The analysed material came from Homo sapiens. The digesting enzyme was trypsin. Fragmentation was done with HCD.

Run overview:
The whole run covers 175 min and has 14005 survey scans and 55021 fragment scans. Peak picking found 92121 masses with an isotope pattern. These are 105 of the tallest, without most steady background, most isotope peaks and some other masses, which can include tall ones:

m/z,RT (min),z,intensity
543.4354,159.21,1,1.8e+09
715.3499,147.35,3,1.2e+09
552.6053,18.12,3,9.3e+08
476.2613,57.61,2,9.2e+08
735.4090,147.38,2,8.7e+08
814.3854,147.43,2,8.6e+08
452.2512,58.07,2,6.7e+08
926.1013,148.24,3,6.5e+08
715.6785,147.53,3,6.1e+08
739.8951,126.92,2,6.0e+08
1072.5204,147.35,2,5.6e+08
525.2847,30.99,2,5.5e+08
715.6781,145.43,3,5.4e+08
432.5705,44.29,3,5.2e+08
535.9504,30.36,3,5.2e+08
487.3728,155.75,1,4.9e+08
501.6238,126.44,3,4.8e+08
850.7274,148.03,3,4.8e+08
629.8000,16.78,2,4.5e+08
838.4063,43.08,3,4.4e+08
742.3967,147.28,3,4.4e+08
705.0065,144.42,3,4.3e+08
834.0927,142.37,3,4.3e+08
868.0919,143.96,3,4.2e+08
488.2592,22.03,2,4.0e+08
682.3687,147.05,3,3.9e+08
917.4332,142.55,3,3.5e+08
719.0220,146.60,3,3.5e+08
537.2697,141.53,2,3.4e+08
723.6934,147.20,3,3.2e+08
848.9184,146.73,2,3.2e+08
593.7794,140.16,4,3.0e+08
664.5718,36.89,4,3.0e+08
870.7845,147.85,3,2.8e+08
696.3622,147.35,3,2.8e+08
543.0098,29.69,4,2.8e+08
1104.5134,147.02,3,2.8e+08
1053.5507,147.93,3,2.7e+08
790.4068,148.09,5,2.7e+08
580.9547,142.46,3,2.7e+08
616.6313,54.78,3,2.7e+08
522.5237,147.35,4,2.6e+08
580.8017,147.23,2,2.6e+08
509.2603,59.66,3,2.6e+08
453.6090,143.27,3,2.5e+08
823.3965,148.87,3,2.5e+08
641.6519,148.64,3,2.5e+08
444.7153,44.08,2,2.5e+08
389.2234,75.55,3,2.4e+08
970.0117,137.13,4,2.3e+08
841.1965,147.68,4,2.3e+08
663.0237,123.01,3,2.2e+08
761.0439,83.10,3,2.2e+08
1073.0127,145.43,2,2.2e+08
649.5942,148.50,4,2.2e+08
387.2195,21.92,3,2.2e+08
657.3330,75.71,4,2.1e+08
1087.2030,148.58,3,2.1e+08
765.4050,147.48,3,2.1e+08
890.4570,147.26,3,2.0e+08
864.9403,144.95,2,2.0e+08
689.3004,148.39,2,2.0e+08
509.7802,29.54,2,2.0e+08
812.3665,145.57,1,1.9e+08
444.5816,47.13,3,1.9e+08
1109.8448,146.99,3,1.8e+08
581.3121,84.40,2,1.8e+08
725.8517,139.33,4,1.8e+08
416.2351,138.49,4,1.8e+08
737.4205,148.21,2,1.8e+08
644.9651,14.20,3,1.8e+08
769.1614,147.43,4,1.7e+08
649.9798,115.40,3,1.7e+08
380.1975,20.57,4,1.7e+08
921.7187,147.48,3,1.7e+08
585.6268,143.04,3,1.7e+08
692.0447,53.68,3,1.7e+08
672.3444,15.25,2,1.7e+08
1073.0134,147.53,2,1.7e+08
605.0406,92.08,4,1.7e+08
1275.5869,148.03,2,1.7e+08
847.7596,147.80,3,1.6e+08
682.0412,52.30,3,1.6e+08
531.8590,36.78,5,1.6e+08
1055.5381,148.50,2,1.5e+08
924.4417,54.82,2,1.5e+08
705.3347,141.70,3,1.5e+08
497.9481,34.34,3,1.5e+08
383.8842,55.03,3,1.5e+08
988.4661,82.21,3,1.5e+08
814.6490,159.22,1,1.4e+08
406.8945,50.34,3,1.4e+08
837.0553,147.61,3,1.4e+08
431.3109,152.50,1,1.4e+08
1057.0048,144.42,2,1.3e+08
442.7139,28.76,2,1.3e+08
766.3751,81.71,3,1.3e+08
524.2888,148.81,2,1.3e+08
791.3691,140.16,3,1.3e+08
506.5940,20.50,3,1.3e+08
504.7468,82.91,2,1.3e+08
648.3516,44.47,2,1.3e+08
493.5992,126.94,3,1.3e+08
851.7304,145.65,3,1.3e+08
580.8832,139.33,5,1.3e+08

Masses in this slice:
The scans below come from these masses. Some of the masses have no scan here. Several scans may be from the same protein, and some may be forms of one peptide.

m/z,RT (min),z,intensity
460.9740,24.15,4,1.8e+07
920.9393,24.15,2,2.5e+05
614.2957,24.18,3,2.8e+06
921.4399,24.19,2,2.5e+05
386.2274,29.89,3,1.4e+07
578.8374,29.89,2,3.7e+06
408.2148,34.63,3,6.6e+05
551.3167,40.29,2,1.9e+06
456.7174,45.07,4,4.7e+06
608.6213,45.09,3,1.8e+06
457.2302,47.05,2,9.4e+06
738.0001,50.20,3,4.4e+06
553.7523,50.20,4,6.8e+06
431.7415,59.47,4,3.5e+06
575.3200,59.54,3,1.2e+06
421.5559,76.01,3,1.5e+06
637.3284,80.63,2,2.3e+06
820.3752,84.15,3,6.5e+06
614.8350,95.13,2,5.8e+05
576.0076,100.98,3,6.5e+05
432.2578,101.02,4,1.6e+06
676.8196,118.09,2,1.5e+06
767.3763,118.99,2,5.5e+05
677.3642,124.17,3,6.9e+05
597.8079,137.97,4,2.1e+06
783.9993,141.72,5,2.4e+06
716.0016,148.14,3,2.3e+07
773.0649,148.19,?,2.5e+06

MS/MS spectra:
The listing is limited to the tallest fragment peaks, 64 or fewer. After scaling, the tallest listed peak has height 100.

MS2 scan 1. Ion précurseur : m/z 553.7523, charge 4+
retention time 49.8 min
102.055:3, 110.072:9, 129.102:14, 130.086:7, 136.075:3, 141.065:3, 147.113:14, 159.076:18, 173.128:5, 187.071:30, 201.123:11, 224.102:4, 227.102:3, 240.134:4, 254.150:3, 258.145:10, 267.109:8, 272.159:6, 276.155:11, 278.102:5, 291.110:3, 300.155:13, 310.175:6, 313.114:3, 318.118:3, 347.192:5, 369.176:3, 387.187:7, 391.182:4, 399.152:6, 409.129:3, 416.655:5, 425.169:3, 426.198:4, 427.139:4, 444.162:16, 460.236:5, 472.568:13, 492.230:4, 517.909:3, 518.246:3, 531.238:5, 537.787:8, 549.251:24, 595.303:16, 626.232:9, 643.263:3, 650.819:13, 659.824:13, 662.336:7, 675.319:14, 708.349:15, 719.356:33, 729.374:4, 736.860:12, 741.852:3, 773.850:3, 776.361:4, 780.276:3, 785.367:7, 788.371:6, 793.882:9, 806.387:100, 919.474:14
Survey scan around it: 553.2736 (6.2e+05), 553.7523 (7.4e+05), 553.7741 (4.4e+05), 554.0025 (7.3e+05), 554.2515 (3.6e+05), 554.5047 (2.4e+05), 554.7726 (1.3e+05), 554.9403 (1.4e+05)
Candidate: HEC[Carbamidomethyl]QANGPEDLNRAC[Carbamidomethyl]IAEK
Confidence in the match: 99%
From: Destrin (DSTN, P60981)
Peak identities:
102.055 → immonium E
110.072 → immonium H
129.102 → y1-H2O
130.086 → y1-NH3
147.113 → y1
258.145 → y2-H2O
267.109 → b2
276.155 → y2
278.102 → b4(2+)
347.192 → y3
399.152 → b7(2+)
409.129 → b3-H2O
427.139 → b3
472.568 → y12(3+)
537.787 → y9(2+)
549.251 → p-H2O(4+)
595.303 → y10(2+)
626.232 → b5
650.819 → y11-H2O(2+)
659.824 → y11(2+)
708.349 → y12(2+)
736.860 → y13(2+)
780.276 → b7-NH3
785.367 → y14-NH3(2+)
793.882 → y14(2+)

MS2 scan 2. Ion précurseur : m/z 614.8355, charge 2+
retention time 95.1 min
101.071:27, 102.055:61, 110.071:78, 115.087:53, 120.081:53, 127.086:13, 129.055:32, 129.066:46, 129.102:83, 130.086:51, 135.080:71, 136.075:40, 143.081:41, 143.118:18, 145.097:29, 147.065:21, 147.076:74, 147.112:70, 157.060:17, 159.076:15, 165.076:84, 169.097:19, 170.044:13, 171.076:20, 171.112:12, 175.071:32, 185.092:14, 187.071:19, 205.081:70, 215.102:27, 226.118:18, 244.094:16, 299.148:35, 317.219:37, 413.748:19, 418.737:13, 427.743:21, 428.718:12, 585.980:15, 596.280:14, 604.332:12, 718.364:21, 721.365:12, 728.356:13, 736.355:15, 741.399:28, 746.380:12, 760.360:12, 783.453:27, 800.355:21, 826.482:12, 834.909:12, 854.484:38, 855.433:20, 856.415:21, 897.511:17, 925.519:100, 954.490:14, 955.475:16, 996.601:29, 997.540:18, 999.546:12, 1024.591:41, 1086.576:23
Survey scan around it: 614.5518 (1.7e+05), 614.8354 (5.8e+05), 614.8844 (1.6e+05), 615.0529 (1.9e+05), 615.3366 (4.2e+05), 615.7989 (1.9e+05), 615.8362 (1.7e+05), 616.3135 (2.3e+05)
Candidate: AASGALRNLAVDA
Confidence in the match: 99%
From: Catenin delta-1 (CTNND1, O60716)
Peak identities:
115.087 → a2
143.081 → b2
187.071 → y2-H2O
205.081 → y2
418.737 → b9-H2O(2+)
427.743 → b9(2+)
741.399 → b8
826.482 → a9
854.484 → b9
925.519 → b10
999.546 → y10
1024.591 → b11
1086.576 → y11

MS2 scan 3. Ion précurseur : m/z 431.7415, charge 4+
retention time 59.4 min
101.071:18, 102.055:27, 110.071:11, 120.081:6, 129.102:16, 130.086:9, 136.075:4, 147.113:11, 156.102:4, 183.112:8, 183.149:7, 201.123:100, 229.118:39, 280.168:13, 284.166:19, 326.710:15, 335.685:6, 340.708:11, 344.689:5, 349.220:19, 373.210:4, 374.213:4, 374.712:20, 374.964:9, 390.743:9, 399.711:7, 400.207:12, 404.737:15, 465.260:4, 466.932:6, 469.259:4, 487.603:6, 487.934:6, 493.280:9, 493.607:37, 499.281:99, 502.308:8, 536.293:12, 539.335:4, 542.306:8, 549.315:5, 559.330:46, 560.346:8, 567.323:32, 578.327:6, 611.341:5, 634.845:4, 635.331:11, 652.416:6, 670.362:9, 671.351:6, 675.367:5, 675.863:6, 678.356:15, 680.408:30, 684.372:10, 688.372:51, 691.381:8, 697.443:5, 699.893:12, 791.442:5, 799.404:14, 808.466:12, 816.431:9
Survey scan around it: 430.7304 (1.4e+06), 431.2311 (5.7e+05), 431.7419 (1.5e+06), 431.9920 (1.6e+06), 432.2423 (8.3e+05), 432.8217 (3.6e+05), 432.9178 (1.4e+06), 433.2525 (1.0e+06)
Candidate: VEPLRAELQEGARQK
Confidence in the match: 99%
From: Apolipoprotein A-I (APOA1, P02647)
Peak identities:
101.071 → immonium Q
102.055 → immonium E
129.102 → y1-H2O
130.086 → y1-NH3
147.113 → y1
201.123 → a2
229.118 → b2
280.168 → y5(2+)
335.685 → y6-H2O(2+)
344.689 → y6(2+)
374.712 → y13(4+)
374.964 → y13(4+)+i
399.711 → y7-H2O(2+)
400.207 → y7-NH3(2+)
465.260 → y8(2+)
466.932 → y12(3+)
499.281 → y13(3+)
502.308 → y4
559.330 → y5
567.323 → int. PLRAE
578.327 → b5-NH3
670.362 → y6-H2O
671.351 → y6-NH3
680.408 → int. PLRAEL
688.372 → y6
691.381 → y12-NH3(2+)
699.893 → y12(2+)
799.404 → y7-NH3
816.431 → y7

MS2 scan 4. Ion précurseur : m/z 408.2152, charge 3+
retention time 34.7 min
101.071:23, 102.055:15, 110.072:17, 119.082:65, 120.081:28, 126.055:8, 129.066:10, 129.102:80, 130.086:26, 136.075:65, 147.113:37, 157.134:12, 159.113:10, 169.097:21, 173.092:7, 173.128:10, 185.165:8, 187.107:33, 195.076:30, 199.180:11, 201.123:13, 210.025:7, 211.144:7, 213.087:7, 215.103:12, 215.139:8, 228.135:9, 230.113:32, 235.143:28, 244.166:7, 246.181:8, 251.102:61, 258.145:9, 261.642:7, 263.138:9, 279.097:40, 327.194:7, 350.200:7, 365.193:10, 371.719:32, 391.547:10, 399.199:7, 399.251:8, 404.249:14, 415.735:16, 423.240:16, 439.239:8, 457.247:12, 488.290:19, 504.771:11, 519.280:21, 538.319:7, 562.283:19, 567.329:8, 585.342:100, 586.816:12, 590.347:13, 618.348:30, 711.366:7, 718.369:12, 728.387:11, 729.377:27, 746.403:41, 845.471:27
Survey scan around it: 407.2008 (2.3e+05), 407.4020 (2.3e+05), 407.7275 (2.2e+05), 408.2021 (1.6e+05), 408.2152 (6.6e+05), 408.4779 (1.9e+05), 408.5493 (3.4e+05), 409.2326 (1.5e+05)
Candidate: VDYVQVDKEK
Confidence in the match: 99%
From: GRB2-associated-binding protein 2 (GAB2, Q9UQC2)
Peak identities:
101.071 → immonium Q
102.055 → immonium E
129.102 → y1-H2O
130.086 → y1-NH3
136.075 → immonium Y
147.113 → y1
187.107 → a2
215.103 → b2
258.145 → y2-H2O
365.193 → y6-NH3(2+)
404.249 → y3
423.240 → y7(2+)
504.771 → y8(2+)
519.280 → y4
562.283 → y9(2+)
618.348 → y5
728.387 → y6-H2O
729.377 → y6-NH3
746.403 → y6
845.471 → y7

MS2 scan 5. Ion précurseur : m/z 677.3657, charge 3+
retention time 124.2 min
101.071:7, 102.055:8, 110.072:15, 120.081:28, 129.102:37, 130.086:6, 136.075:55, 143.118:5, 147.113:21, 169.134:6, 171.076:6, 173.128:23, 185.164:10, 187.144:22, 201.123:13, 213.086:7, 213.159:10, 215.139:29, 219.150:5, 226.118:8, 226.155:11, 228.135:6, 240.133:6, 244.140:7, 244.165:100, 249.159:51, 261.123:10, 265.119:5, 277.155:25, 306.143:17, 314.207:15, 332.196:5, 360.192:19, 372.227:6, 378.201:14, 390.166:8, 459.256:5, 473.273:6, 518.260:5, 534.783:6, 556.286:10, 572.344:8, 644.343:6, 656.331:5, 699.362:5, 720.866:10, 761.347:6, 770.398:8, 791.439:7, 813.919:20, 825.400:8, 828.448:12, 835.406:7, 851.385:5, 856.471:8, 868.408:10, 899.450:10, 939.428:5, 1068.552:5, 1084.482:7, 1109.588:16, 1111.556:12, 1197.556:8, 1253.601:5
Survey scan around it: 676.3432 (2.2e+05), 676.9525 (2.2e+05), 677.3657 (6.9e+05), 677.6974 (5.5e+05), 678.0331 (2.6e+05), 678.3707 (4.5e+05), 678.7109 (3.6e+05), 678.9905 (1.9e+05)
Candidate: LYTLVLTDPDAPSR[Deamidated]KDPK
Confidence in the match: 25%
From: Phosphatidylethanolamine-binding protein 1 (PEBP1, P30086), if the peptide is right
Peak identities:
129.102 → y1-H2O
130.086 → y1-NH3
136.075 → immonium Y
147.113 → y1
185.164 → int. LV-CO
187.144 → int. TL-CO
213.086 → int. DP
213.159 → int. LV
215.139 → int. TL
226.155 → y2-H2O
244.165 → y2
249.159 → a2
265.119 → int. YT
277.155 → b2
314.207 → int. TLV
360.192 → b3-H2O
378.201 → b3
473.273 → b4-H2O
556.286 → y10(2+)
572.344 → b5-H2O
720.866 → y13(2+)
770.398 → y14(2+)
828.448 → y7
1111.556 → y10

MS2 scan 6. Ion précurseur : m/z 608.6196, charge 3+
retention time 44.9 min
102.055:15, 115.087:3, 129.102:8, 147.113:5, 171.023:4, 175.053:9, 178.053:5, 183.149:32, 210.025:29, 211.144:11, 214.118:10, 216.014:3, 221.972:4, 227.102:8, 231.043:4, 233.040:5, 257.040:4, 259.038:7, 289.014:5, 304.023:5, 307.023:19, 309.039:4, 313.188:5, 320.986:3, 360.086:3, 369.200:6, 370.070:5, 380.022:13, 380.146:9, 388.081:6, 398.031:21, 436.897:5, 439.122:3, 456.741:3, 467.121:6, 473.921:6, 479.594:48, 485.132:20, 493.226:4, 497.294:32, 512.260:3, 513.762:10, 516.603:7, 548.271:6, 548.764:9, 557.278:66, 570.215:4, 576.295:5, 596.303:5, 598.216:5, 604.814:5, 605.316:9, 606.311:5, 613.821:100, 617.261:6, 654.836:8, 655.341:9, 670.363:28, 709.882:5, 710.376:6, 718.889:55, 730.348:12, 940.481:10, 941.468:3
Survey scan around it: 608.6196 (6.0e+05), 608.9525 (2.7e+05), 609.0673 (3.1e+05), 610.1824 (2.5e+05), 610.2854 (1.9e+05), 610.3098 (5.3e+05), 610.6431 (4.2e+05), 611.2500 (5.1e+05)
Candidate: C[Pyro-carbamidomethyl]DEPILSNRSGDHRGK
Confidence in the match: 75%
From: Phosphatidylethanolamine-binding protein 1 (PEBP1, P30086), if the peptide is right
Peak identities:
102.055 → immonium E
129.102 → y1-H2O
147.113 → y1
183.149 → int. PI-CO
211.144 → int. PI
227.102 → int. EP
231.043 → a2
259.038 → b2
360.086 → a3
370.070 → b3-H2O
388.081 → b3
456.741 → y8(2+)
467.121 → b4-H2O
479.594 → y13(3+)
485.132 → b4
497.294 → y4
513.762 → y9(2+)
548.271 → y10-H2O(2+)
548.764 → y10-NH3(2+)
557.278 → y10(2+)
598.216 → b5
604.814 → y11-H2O(2+)
613.821 → y11(2+)
670.363 → y12(2+)
709.882 → y13-H2O(2+)
710.376 → y13-NH3(2+)
718.889 → y13(2+)

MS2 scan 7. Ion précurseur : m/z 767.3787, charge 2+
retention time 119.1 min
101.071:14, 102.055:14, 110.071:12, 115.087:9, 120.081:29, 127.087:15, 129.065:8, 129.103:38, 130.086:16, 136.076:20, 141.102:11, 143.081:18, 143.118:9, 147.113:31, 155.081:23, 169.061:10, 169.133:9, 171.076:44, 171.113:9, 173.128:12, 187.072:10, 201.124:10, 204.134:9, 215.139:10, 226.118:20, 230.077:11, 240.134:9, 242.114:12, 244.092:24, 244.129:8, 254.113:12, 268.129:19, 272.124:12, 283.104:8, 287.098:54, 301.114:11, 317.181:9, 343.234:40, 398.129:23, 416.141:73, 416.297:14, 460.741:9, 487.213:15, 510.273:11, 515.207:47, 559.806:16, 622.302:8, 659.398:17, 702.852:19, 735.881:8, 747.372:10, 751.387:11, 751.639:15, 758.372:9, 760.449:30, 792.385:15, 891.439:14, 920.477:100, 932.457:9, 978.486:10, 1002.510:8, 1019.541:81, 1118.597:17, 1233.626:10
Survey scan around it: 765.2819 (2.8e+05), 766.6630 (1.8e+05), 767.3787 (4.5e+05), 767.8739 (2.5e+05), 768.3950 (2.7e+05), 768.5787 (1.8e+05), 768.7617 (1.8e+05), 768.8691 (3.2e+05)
Candidate: [Acetyl]-SGGGDVVC[Carbamidomethyl]TGWLRK
Confidence in the match: 99%
From: GRB2-associated-binding protein 2 (GAB2, Q9UQC2)
Peak identities:
102.055 → a1
129.103 → y1-H2O
130.086 → y1-NH3
147.113 → y1
169.061 → b2-H2O
187.072 → b2
230.077 → int. GGD
244.092 → b3
272.124 → int. GDV
283.104 → b4-H2O
287.098 → int. GGGD
301.114 → b4
398.129 → b5-H2O
416.141 → b5
416.297 → y3
460.741 → y7(2+)
487.213 → a6
510.273 → y8(2+)
515.207 → b6
559.806 → y9(2+)
659.398 → y5
702.852 → y13(2+)
758.372 → p-H2O(2+)
760.449 → y6
920.477 → y7
1002.510 → y8-NH3
1019.541 → y8
1118.597 → y9
1233.626 → y10

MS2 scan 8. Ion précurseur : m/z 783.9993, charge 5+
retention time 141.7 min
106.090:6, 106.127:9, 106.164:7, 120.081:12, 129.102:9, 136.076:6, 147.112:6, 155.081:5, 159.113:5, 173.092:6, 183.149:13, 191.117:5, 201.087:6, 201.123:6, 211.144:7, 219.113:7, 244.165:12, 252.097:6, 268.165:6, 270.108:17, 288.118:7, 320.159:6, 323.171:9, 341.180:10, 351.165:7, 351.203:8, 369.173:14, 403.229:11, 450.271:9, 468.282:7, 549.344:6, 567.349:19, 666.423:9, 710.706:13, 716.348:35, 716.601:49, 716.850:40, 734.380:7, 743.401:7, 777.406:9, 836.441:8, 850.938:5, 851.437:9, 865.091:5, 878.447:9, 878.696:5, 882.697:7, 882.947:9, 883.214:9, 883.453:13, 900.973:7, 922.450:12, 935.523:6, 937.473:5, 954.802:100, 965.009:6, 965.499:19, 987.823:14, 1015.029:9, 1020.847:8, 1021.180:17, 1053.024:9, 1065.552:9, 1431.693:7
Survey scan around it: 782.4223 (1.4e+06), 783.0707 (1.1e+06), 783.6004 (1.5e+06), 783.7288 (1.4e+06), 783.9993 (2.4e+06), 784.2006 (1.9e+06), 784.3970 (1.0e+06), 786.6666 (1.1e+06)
Candidate: EASVPLGTVVVPGDSDLELC[Carbamidomethyl]RAHIERLQQEPDGAGAK picked at isotope +2
Confidence in the match: 90%
From: Diacylglycerol kinase zeta (DGKZ, Q13574)
Peak identities:
129.102 → y1-H2O
147.112 → y1
173.092 → a2
201.087 → b2
201.123 → y2-NH3
268.165 → int. PLG
270.108 → b3-H2O
288.118 → b3
369.173 → b4-H2O
403.229 → y5
468.282 → int. PLGTV
567.349 → int. PLGTVV
836.441 → b9-H2O
851.437 → y16-H2O(2+)
865.091 → y23(3+)
922.450 → y25(3+)
935.523 → b10-H2O
954.802 → y26(3+)
987.823 → y27(3+)
1020.847 → y28(3+)
1021.180 → y28(3+)+i
1431.693 → y26(2+)

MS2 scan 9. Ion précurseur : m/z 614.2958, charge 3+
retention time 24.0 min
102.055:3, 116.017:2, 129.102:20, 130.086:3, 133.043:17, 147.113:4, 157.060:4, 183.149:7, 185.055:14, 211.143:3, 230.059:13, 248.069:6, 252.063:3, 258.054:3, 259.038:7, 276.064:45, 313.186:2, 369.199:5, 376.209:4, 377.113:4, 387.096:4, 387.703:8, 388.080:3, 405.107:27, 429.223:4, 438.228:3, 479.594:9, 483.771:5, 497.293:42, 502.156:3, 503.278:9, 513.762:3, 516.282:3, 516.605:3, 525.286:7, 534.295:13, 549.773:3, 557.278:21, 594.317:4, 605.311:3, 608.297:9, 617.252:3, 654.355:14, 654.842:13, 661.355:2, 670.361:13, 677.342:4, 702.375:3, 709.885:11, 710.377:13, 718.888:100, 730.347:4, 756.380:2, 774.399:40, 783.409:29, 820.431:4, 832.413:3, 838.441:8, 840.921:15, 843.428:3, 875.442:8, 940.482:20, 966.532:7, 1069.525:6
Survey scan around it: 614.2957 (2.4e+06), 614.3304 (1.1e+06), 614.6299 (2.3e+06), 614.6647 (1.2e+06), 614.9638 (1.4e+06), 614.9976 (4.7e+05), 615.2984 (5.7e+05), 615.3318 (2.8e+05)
Candidate: C[Carbamidomethyl]DEPILSNRSGDHRGK
Confidence in the match: 99%
From: Phosphatidylethanolamine-binding protein 1 (PEBP1, P30086)
Peak identities:
102.055 → immonium E
129.102 → y1-H2O
130.086 → y1-NH3
133.043 → a1
147.113 → y1
183.149 → int. PI-CO
211.143 → int. PI
248.069 → a2
258.054 → b2-H2O
276.064 → b2
377.113 → a3
387.096 → b3-H2O
405.107 → b3
479.594 → y13(3+)
497.293 → y4
502.156 → b4
513.762 → y9(2+)
557.278 → y10(2+)
605.311 → y11-NH3(2+)
608.297 → p-H2O(3+)
661.355 → y12-H2O(2+)
670.361 → y12(2+)
709.885 → y13-H2O(2+)
710.377 → y13-NH3(2+)
718.888 → y13(2+)
756.380 → y7
774.399 → y14-H2O(2+)
783.409 → y14(2+)
832.413 → y15-NH3(2+)
840.921 → y15(2+)

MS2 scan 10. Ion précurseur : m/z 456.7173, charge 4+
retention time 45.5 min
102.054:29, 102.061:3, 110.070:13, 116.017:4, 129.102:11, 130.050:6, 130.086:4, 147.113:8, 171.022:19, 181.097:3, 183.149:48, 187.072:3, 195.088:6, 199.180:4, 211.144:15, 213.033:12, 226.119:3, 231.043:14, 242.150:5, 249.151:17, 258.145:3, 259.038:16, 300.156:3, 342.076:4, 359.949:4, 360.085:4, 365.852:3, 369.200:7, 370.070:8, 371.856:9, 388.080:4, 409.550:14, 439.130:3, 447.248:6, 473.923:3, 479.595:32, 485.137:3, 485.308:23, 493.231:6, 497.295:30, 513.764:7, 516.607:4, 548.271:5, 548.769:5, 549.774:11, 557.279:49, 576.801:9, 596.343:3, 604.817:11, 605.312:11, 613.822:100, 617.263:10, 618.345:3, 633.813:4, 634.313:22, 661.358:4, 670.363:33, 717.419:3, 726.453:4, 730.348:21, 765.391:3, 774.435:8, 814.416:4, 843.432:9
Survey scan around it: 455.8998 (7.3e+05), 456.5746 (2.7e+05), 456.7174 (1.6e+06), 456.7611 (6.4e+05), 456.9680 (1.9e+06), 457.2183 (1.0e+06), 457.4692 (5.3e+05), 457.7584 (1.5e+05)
Compared with scan 9, this peptide measures about 17.03 Da lighter. Shared peaks include scan 9's y1, y4, y9(2+), y10(2+), y12(2+) and y13(3+). Shifted by that mass: scan 9's b2 to 259.038, b3 to 388.080, b4 to 485.137.
Candidate: C[Pyro-carbamidomethyl]DEPILSNRSGDHRGK
Confidence in the match: 75%
From: Phosphatidylethanolamine-binding protein 1 (PEBP1, P30086), if the peptide is right
Peak identities:
102.054 → immonium E
110.070 → immonium H
116.017 → a1
129.102 → y1-H2O
130.086 → y1-NH3
147.113 → y1
183.149 → int. PI-CO
211.144 → int. PI
231.043 → a2
249.151 → y4(2+)
259.038 → b2
359.949 → y13(4+)
360.085 → a3
370.070 → b3-H2O
371.856 → y10(3+)
388.080 → b3
409.550 → y11(3+)
447.248 → y12(3+)
479.595 → y13(3+)
485.137 → b4
497.295 → y4
513.764 → y9(2+)
548.271 → y10-H2O(2+)
548.769 → y10-NH3(2+)
557.279 → y10(2+)
604.817 → y11-H2O(2+)
605.312 → y11-NH3(2+)
613.822 → y11(2+)
661.358 → y12-H2O(2+)
670.363 → y12(2+)

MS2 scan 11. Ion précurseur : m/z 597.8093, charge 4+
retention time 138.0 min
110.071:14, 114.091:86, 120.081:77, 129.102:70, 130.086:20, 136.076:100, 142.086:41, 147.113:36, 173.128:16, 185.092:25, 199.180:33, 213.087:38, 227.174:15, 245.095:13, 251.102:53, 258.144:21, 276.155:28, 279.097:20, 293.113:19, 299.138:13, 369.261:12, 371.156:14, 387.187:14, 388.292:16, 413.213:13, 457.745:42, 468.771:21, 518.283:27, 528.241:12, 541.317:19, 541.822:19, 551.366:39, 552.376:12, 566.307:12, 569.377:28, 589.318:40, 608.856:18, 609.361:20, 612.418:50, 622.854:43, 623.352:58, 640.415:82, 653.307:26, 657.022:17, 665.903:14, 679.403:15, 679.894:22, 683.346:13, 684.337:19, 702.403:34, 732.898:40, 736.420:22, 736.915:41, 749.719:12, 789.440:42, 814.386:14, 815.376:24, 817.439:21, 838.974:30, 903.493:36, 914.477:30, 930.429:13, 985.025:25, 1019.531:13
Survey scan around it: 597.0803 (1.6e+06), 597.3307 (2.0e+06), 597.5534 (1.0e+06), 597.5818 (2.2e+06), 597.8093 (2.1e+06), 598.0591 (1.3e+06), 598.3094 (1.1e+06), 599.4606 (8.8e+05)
Candidate: [Acetyl]-VDYYEVLGVQRHASPEDIKK
Confidence in the match: 90%
From: DnaJ homolog subfamily B member 6 (DNAJB6, O75190)
Peak identities:
110.071 → immonium H
114.091 → a1
129.102 → y1-H2O
130.086 → y1-NH3
136.076 → immonium Y
142.086 → b1
147.113 → y1
388.292 → y3
657.022 → y17(3+)
732.898 → y13(2+)
749.719 → y19(3+)
789.440 → y14(2+)
838.974 → y15(2+)
903.493 → y16(2+)
985.025 → y17(2+)

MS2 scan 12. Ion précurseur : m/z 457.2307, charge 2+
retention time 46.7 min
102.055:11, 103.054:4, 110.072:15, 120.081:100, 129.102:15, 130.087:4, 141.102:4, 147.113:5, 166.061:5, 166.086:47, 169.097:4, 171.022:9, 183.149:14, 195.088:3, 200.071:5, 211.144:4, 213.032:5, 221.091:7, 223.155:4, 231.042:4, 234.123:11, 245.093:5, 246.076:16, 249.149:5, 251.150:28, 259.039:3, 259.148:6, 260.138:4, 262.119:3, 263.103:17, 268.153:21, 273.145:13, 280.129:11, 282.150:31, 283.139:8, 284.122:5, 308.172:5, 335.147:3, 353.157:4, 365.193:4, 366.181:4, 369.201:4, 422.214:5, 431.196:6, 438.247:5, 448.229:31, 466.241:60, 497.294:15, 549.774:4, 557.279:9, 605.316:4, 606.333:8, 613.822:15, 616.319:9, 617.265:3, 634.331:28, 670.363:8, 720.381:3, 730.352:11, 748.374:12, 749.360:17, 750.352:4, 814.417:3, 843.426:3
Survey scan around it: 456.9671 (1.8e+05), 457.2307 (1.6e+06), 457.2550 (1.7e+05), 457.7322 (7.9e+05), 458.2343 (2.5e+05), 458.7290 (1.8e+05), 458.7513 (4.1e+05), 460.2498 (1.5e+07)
Candidate: LHGGTPANF
Confidence in the match: 99%
From: Succinate--CoA ligase [ADP-forming] subunit beta, mitochondrial (SUCLA2, Q9P2R7)
Peak identities:
110.072 → immonium H
120.081 → immonium F
141.102 → int. PA-CO
166.086 → y1
169.097 → int. PA
195.088 → int. HG
223.155 → a2
251.150 → b2
262.119 → y2-H2O
263.103 → y2-NH3
273.145 → b6-H2O(2+)
280.129 → y2
282.150 → b6(2+)
283.139 → int. PAN
308.172 → b3
353.157 → int. HGGT
365.193 → b4
366.181 → b8-NH3(2+)
431.196 → y4-NH3
438.247 → a5
448.229 → p-H2O(2+)
466.241 → b5
606.333 → a7
616.319 → b7-H2O
634.331 → b7
720.381 → a8
748.374 → b8

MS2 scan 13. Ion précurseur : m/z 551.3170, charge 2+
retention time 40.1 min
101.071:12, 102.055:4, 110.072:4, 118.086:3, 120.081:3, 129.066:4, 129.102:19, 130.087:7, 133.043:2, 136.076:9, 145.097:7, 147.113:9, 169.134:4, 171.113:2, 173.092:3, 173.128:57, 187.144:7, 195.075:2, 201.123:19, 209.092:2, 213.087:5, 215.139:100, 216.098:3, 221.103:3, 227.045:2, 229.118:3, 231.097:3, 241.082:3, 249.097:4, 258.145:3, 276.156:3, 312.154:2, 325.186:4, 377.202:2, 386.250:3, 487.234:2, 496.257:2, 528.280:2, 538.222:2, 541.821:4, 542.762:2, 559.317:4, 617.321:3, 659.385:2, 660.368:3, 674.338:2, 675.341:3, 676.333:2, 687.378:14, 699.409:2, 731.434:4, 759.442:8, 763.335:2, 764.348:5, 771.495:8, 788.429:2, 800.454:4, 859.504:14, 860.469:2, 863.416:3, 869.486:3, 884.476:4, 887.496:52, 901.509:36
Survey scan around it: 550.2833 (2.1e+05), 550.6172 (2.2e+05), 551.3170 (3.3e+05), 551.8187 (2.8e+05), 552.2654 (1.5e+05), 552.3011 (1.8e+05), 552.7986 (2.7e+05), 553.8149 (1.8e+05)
Candidate: TVTTRTVQPV
Confidence in the match: 99%
From: Catenin delta-1 (CTNND1, O60716)
Peak identities:
101.071 → immonium Q
118.086 → y1
173.128 → a2
201.123 → b2
215.139 → y2
325.186 → y3-H2O
559.317 → b5
660.368 → b6
699.409 → y6
759.442 → b7
800.454 → y7
859.504 → a8
869.486 → b8-H2O
884.476 → y8-NH3
887.496 → b8
901.509 → y8

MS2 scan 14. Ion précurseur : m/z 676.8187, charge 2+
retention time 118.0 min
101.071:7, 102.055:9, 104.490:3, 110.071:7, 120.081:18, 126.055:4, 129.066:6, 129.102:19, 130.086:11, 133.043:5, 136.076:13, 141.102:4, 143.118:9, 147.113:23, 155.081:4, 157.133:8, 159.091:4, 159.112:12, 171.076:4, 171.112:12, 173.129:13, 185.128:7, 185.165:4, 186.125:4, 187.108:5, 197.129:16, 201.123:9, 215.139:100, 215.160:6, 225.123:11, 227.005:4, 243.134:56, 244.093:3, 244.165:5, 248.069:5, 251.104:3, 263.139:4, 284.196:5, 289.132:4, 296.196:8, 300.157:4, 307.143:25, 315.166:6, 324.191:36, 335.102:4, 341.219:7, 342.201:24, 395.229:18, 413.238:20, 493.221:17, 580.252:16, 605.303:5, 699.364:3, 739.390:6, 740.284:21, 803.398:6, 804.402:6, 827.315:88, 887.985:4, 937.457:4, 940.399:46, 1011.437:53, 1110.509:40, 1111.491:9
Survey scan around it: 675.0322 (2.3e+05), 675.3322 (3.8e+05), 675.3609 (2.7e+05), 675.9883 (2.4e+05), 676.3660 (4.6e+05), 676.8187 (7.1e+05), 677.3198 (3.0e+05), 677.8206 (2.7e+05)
Candidate: EIVAISC[Carbamidomethyl]SWC[Carbamidomethyl]K
Confidence in the match: 99%
From: Diacylglycerol kinase zeta (DGKZ, Q13574) (or a close relative)
Peak identities:
102.055 → a1
129.102 → y1-H2O
130.086 → y1-NH3
133.043 → immonium C(cam)
143.118 → int. VA-CO
147.113 → y1
157.133 → int. AI-CO
159.091 → immonium W
171.112 → int. VA
173.129 → int. IS-CO
185.128 → int. AI
201.123 → int. IS
215.139 → a2
225.123 → b2-H2O
243.134 → b2
248.069 → int. SC[Carbamidomethyl]
284.196 → int. IVA
289.132 → y2-H2O
307.143 → y2
324.191 → b3-H2O
335.102 → int. SC[Carbamidomethyl]S
342.201 → b3
395.229 → b4-H2O
413.238 → b4
493.221 → y3
580.252 → y4
740.284 → y5
827.315 → y6
940.399 → y7
1011.437 → y8
1110.509 → y9

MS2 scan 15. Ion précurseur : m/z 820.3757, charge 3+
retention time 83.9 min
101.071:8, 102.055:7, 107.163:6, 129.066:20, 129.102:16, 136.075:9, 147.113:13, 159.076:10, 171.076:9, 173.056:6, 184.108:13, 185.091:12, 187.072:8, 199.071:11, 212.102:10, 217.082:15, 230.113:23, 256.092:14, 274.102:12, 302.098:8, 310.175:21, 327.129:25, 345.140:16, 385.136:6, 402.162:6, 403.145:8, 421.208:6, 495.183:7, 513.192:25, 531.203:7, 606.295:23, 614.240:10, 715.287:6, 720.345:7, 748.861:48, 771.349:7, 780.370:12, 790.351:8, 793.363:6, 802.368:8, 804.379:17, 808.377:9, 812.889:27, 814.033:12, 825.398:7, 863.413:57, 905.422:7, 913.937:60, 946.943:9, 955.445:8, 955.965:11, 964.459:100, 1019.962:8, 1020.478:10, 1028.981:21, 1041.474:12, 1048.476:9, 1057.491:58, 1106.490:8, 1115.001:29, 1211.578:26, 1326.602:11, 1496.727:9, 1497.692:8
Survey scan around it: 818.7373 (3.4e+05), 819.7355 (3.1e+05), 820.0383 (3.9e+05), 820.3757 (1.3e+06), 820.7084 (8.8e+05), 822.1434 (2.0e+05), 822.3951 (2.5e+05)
Candidate: no reliable match

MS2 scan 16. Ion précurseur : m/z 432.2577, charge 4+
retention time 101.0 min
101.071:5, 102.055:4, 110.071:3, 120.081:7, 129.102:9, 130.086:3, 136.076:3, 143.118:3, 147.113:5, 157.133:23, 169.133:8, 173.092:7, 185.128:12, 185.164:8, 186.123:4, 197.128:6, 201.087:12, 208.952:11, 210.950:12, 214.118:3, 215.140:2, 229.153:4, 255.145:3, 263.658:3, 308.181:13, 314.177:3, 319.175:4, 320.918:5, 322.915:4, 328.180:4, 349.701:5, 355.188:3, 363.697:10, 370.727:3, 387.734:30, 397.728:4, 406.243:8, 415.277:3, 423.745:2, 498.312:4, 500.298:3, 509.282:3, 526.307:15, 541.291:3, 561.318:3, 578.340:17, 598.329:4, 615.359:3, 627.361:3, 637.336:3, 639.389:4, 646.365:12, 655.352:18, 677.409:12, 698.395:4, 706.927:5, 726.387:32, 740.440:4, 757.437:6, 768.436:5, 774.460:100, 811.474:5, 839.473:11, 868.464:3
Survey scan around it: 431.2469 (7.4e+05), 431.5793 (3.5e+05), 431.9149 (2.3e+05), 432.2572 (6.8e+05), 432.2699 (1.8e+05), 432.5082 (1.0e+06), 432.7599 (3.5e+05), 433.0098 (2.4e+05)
Candidate: LAEIRQQIPVFRQK
Confidence in the match: 99%
From: Omega-amidase NIT2 (NIT2, Q9NQR4)
Peak identities:
101.071 → immonium Q
102.055 → immonium E
120.081 → immonium F
129.102 → y1-H2O
130.086 → y1-NH3
147.113 → y1
157.133 → a2
169.133 → int. PV-CO
173.092 → int. AE-CO
185.128 → b2
197.128 → int. PV
201.087 → int. AE
387.734 → y6(2+)
500.298 → int. PVFR
526.307 → int. IRQQ
561.318 → y4-NH3
578.340 → y4
677.409 → y5
706.927 → y11(2+)
757.437 → y6-NH3
774.460 → y6
811.474 → a7
839.473 → b7

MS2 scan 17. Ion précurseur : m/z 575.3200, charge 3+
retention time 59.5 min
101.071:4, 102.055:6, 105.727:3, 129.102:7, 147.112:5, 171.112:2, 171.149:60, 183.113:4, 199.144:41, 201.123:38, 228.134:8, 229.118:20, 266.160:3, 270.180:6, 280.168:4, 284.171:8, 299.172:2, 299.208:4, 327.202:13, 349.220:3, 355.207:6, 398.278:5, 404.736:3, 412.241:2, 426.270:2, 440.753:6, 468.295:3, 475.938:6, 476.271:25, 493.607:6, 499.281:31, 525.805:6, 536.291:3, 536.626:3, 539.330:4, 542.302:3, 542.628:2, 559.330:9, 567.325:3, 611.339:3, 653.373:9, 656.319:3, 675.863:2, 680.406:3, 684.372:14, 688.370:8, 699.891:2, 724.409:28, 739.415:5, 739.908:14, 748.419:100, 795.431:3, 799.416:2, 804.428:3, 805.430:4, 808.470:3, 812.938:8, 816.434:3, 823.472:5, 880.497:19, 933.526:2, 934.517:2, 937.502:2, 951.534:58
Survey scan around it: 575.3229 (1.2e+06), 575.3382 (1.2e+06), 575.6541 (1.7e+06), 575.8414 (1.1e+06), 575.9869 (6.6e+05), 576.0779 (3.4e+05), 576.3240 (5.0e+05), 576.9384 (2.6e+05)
The same neutral mass as scan 3, at another charge and at about the same time. The peaks in common include scan 3's b2, y1, y5, y5(2+), y6, y7, y12(2+) and y13(3+).
Candidate: VEPLRAELQEGARQK
Confidence in the match: 99%
From: Apolipoprotein A-I (APOA1, P02647)
Peak identities:
101.071 → immonium Q
102.055 → immonium E
129.102 → y1-H2O
147.112 → y1
201.123 → a2
229.118 → b2
280.168 → y5(2+)
499.281 → y13(3+)
542.302 → y5-NH3
559.330 → y5
567.325 → int. PLRAE
680.406 → int. PLRAEL
688.370 → y6
699.891 → y12(2+)
739.415 → y13-H2O(2+)
739.908 → y13-NH3(2+)
748.419 → y13(2+)
795.431 → b7
804.428 → y14-NH3(2+)
812.938 → y14(2+)
816.434 → y7
Probable second peptide in the scan: VVAGVANALAHK/2 at m/z 575.34, with b2 199.144, b3 270.180, y2 284.171, b4 327.202, y3 355.207, b5 426.270, y4 468.295, y5 539.330, y6 653.373, y7 724.409, y8 823.472, y9 880.497, y10 951.534

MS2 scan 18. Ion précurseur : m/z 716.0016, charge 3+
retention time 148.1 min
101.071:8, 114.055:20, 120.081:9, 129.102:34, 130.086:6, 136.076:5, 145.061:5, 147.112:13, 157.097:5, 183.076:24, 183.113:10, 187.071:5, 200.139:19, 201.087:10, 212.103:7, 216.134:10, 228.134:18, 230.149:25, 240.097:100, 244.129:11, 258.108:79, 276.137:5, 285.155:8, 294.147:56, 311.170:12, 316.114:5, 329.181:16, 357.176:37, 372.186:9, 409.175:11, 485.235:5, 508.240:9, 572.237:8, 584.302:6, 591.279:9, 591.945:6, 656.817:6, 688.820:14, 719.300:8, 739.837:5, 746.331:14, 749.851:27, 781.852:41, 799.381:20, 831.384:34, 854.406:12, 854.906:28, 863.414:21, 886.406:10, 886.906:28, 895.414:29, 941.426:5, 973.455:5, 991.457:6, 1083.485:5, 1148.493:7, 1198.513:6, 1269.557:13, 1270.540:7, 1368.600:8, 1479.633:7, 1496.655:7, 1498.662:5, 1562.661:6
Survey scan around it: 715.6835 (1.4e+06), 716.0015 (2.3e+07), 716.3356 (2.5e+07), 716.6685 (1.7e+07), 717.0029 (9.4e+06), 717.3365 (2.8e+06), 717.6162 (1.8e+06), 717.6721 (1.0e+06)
Candidate: [Acetyl]-ASGVQVADEVC[Carbamidomethyl]RIFYDM[Oxidation]K
Confidence in the match: 99%
From: Destrin (DSTN, P60981)
Peak identities:
101.071 → immonium Q
114.055 → b1
120.081 → immonium F
129.102 → y1-H2O
130.086 → y1-NH3
136.076 → immonium Y
145.061 → int. SG
147.112 → y1
157.097 → int. GV
183.076 → b2-H2O
187.071 → int. AD
200.139 → int. VQ-CO
201.087 → b2
228.134 → int. VQ
230.149 → y2-CH4SO
240.097 → b3-H2O
244.129 → int. SGV
258.108 → b3
276.137 → y2-H2O
285.155 → int. GVQ
294.147 → y2
316.114 → int. ADE
329.181 → a4
357.176 → b4
372.186 → int. SGVQ
409.175 → y3
485.235 → b5
508.240 → y4-CH4SO
572.237 → y4
584.302 → b6
656.817 → y10-CH4SO(2+)
688.820 → y10(2+)
719.300 → y5
746.331 → y11(2+)
749.851 → y12-CH4SO(2+)
781.852 → y12(2+)
799.381 → y13-CH4SO(2+)
831.384 → y13(2+)
863.414 → y14-CH4SO(2+)
886.406 → y14-H2O(2+)
886.906 → y14-NH3(2+)
895.414 → y14(2+)
973.455 → y16(2+)

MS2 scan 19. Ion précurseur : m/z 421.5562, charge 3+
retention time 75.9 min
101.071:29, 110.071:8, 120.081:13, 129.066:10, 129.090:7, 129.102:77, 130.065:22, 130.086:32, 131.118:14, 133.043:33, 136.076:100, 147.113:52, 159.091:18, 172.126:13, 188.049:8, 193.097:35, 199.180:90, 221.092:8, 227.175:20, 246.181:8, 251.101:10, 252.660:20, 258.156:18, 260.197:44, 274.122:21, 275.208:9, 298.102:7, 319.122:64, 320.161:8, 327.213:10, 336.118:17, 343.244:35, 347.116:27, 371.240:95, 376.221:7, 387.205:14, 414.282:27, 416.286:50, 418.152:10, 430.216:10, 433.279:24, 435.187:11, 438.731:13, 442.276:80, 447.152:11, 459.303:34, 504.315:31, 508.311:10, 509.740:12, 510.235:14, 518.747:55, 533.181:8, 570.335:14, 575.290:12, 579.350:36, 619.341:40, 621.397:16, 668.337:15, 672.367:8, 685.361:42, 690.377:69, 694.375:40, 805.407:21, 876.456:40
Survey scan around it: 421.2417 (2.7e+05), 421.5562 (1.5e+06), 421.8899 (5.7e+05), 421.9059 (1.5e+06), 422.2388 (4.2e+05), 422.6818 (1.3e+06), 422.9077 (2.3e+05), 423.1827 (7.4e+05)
Candidate: LLC[Carbamidomethyl]WADAGTKK
Confidence in the match: 99%
From: Nidogen-2 (NID2, Q14112)
Peak identities:
129.102 → y1-H2O
130.086 → y1-NH3
133.043 → immonium C(cam)
147.113 → y1
159.091 → immonium W
199.180 → a2
227.175 → b2
252.660 → y5(2+)
275.208 → y2
387.205 → b3
418.152 → int. C[Carbamidomethyl]WA
430.216 → y8-NH3(2+)
433.279 → y4
438.731 → y8(2+)
504.315 → y5
509.740 → y9-H2O(2+)
510.235 → y9-NH3(2+)
518.747 → y9(2+)
533.181 → int. C[Carbamidomethyl]WAD
575.290 → y10(2+)
619.341 → y6
672.367 → y7-H2O
690.377 → y7
876.456 → y8
Probable second peptide in the scan: RTIAQDYGVLK/3 at m/z 421.91, with b2 258.156, y2 260.197, b3 371.240, y4 416.286, b4 442.276, b5 570.335, y5 579.350, b6 685.361, y6 694.375

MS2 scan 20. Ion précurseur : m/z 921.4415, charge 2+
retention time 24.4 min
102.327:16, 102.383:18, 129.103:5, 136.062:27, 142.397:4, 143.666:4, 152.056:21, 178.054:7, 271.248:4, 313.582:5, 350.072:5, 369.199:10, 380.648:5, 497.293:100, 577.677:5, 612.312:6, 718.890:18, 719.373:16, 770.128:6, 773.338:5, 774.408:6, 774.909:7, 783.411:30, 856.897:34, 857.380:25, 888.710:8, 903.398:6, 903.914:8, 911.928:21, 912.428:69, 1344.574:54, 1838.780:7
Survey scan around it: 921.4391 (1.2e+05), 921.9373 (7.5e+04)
Candidate: C[Carbamidomethyl]DEPILSNRSGDHRGK picked at isotope +1
Confidence in the match: 90%
From: Phosphatidylethanolamine-binding protein 1 (PEBP1, P30086)
Peak identities:
129.103 → y1-H2O
497.293 → y4
612.312 → y5
718.890 → y13(2+)
774.408 → y14-H2O(2+)
774.909 → y14-NH3(2+)
783.411 → y14(2+)
911.928 → p-H2O(2+)
912.428 → p-NH3(2+)
1344.574 → b12

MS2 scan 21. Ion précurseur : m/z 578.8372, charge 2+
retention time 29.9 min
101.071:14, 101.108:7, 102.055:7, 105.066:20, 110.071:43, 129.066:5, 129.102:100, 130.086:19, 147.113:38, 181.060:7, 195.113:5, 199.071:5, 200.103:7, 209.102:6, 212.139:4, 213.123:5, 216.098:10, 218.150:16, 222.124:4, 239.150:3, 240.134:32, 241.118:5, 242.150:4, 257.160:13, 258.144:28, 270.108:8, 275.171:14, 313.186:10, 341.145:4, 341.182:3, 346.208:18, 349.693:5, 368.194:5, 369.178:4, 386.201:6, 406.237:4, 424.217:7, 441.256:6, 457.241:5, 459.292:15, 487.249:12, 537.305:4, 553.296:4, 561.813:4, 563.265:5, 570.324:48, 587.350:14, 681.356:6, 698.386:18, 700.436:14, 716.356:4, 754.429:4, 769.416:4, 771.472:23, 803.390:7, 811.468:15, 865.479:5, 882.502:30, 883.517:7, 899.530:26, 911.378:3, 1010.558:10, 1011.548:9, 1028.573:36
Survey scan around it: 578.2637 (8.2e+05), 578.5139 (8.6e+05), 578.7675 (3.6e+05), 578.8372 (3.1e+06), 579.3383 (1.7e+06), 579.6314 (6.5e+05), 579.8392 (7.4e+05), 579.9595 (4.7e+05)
Candidate: KEQALQLAQK
Confidence in the match: 99%
From: Succinate--CoA ligase [ADP-forming] subunit beta, mitochondrial (SUCLA2, Q9P2R7)
Peak identities:
101.071 → immonium Q
101.108 → a1
102.055 → immonium E
129.102 → y1-H2O
130.086 → y1-NH3
147.113 → y1
200.103 → int. QA
240.134 → b2-H2O
241.118 → b2-NH3
242.150 → int. LQ
257.160 → y2-H2O
258.144 → b2
275.171 → y2
313.186 → int. QAL
341.182 → b6-NH3(2+)
346.208 → y3
349.693 → b6(2+)
368.194 → b3-H2O
369.178 → b3-NH3
386.201 → b3
406.237 → b7(2+)
457.241 → b4
459.292 → y4
553.296 → b5-NH3
570.324 → b5
587.350 → y5
681.356 → b6-NH3
698.386 → b6
700.436 → y6
771.472 → y7
811.468 → b7
865.479 → b8-NH3
882.502 → b8
899.530 → y8
1010.558 → b9
1011.548 → y9-NH3
1028.573 → y9

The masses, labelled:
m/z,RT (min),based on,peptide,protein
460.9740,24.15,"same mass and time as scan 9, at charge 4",C[Carbamidomethyl]DEPILSNRSGDHRGK,PEBP1
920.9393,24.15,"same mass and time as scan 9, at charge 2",C[Carbamidomethyl]DEPILSNRSGDHRGK,PEBP1
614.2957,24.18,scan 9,C[Carbamidomethyl]DEPILSNRSGDHRGK,PEBP1
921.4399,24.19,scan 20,C[Carbamidomethyl]DEPILSNRSGDHRGK picked at isotope +1,PEBP1
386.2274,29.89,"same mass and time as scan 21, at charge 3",KEQALQLAQK,SUCLA2
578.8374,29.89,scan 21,KEQALQLAQK,SUCLA2
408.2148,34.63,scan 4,VDYVQVDKEK,GAB2
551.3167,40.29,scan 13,TVTTRTVQPV,CTNND1
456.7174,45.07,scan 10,C[Pyro-carbamidomethyl]DEPILSNRSGDHRGK (uncertain),"PEBP1, if the peptide is right"
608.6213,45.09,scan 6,C[Pyro-carbamidomethyl]DEPILSNRSGDHRGK (uncertain),"PEBP1, if the peptide is right"
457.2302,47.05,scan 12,LHGGTPANF,SUCLA2
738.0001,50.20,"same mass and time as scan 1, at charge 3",HEC[Carbamidomethyl]QANGPEDLNRAC[Carbamidomethyl]IAEK,DSTN
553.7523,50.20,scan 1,HEC[Carbamidomethyl]QANGPEDLNRAC[Carbamidomethyl]IAEK,DSTN
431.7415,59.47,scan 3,VEPLRAELQEGARQK,APOA1
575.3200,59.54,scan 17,VEPLRAELQEGARQK,APOA1
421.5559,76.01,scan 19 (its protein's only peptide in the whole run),LLC[Carbamidomethyl]WADAGTKK,NID2 (rests on one peptide)
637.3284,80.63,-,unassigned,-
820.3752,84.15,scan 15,unassigned,-
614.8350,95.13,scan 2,AASGALRNLAVDA,CTNND1
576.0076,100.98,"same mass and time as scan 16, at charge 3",LAEIRQQIPVFRQK,NIT2
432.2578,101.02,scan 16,LAEIRQQIPVFRQK,NIT2
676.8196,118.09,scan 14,EIVAISC[Carbamidomethyl]SWC[Carbamidomethyl]K,DGKZ (or a close relative)
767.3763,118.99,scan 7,[Acetyl]-SGGGDVVC[Carbamidomethyl]TGWLRK,GAB2
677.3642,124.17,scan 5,LYTLVLTDPDAPSR[Deamidated]KDPK (only a guess),"PEBP1, if the peptide is right"
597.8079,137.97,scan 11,[Acetyl]-VDYYEVLGVQRHASPEDIKK,DNAJB6
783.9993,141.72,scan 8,EASVPLGTVVVPGDSDLELC[Carbamidomethyl]RAHIERLQQEPDGAGAK picked at isotope +2,DGKZ
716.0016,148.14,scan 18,[Acetyl]-ASGVQVADEVC[Carbamidomethyl]RIFYDM[Oxidation]K,DSTN
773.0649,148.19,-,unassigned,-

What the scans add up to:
- Scans 1 and 18: 2 peptides of Destrin (DSTN, P60981). These scans cover residues 2-19 and 133-151 of its 165 residues.
- Scans 2 and 13: 2 peptides of Catenin delta-1 (CTNND1, O60716). These scans cover residues 147-156 and 729-741 of its 968 residues.
- Scans 4 and 7: 2 peptides of GRB2-associated-binding protein 2 (GAB2, Q9UQC2). These scans cover residues 2-15 and 641-650 of its 676 residues.
- Scans 8 and 14: 2 peptides of Diacylglycerol kinase zeta (DGKZ, Q13574). These scans cover residues 201-211 and 668-704 of its 928 residues. 1 of the peptides could also come from a close relative.
- Scans 12 and 21: 2 peptides of Succinate--CoA ligase [ADP-forming] subunit beta, mitochondrial (SUCLA2, Q9P2R7). These scans cover residues 216-225 and 337-345 of its 463 residues.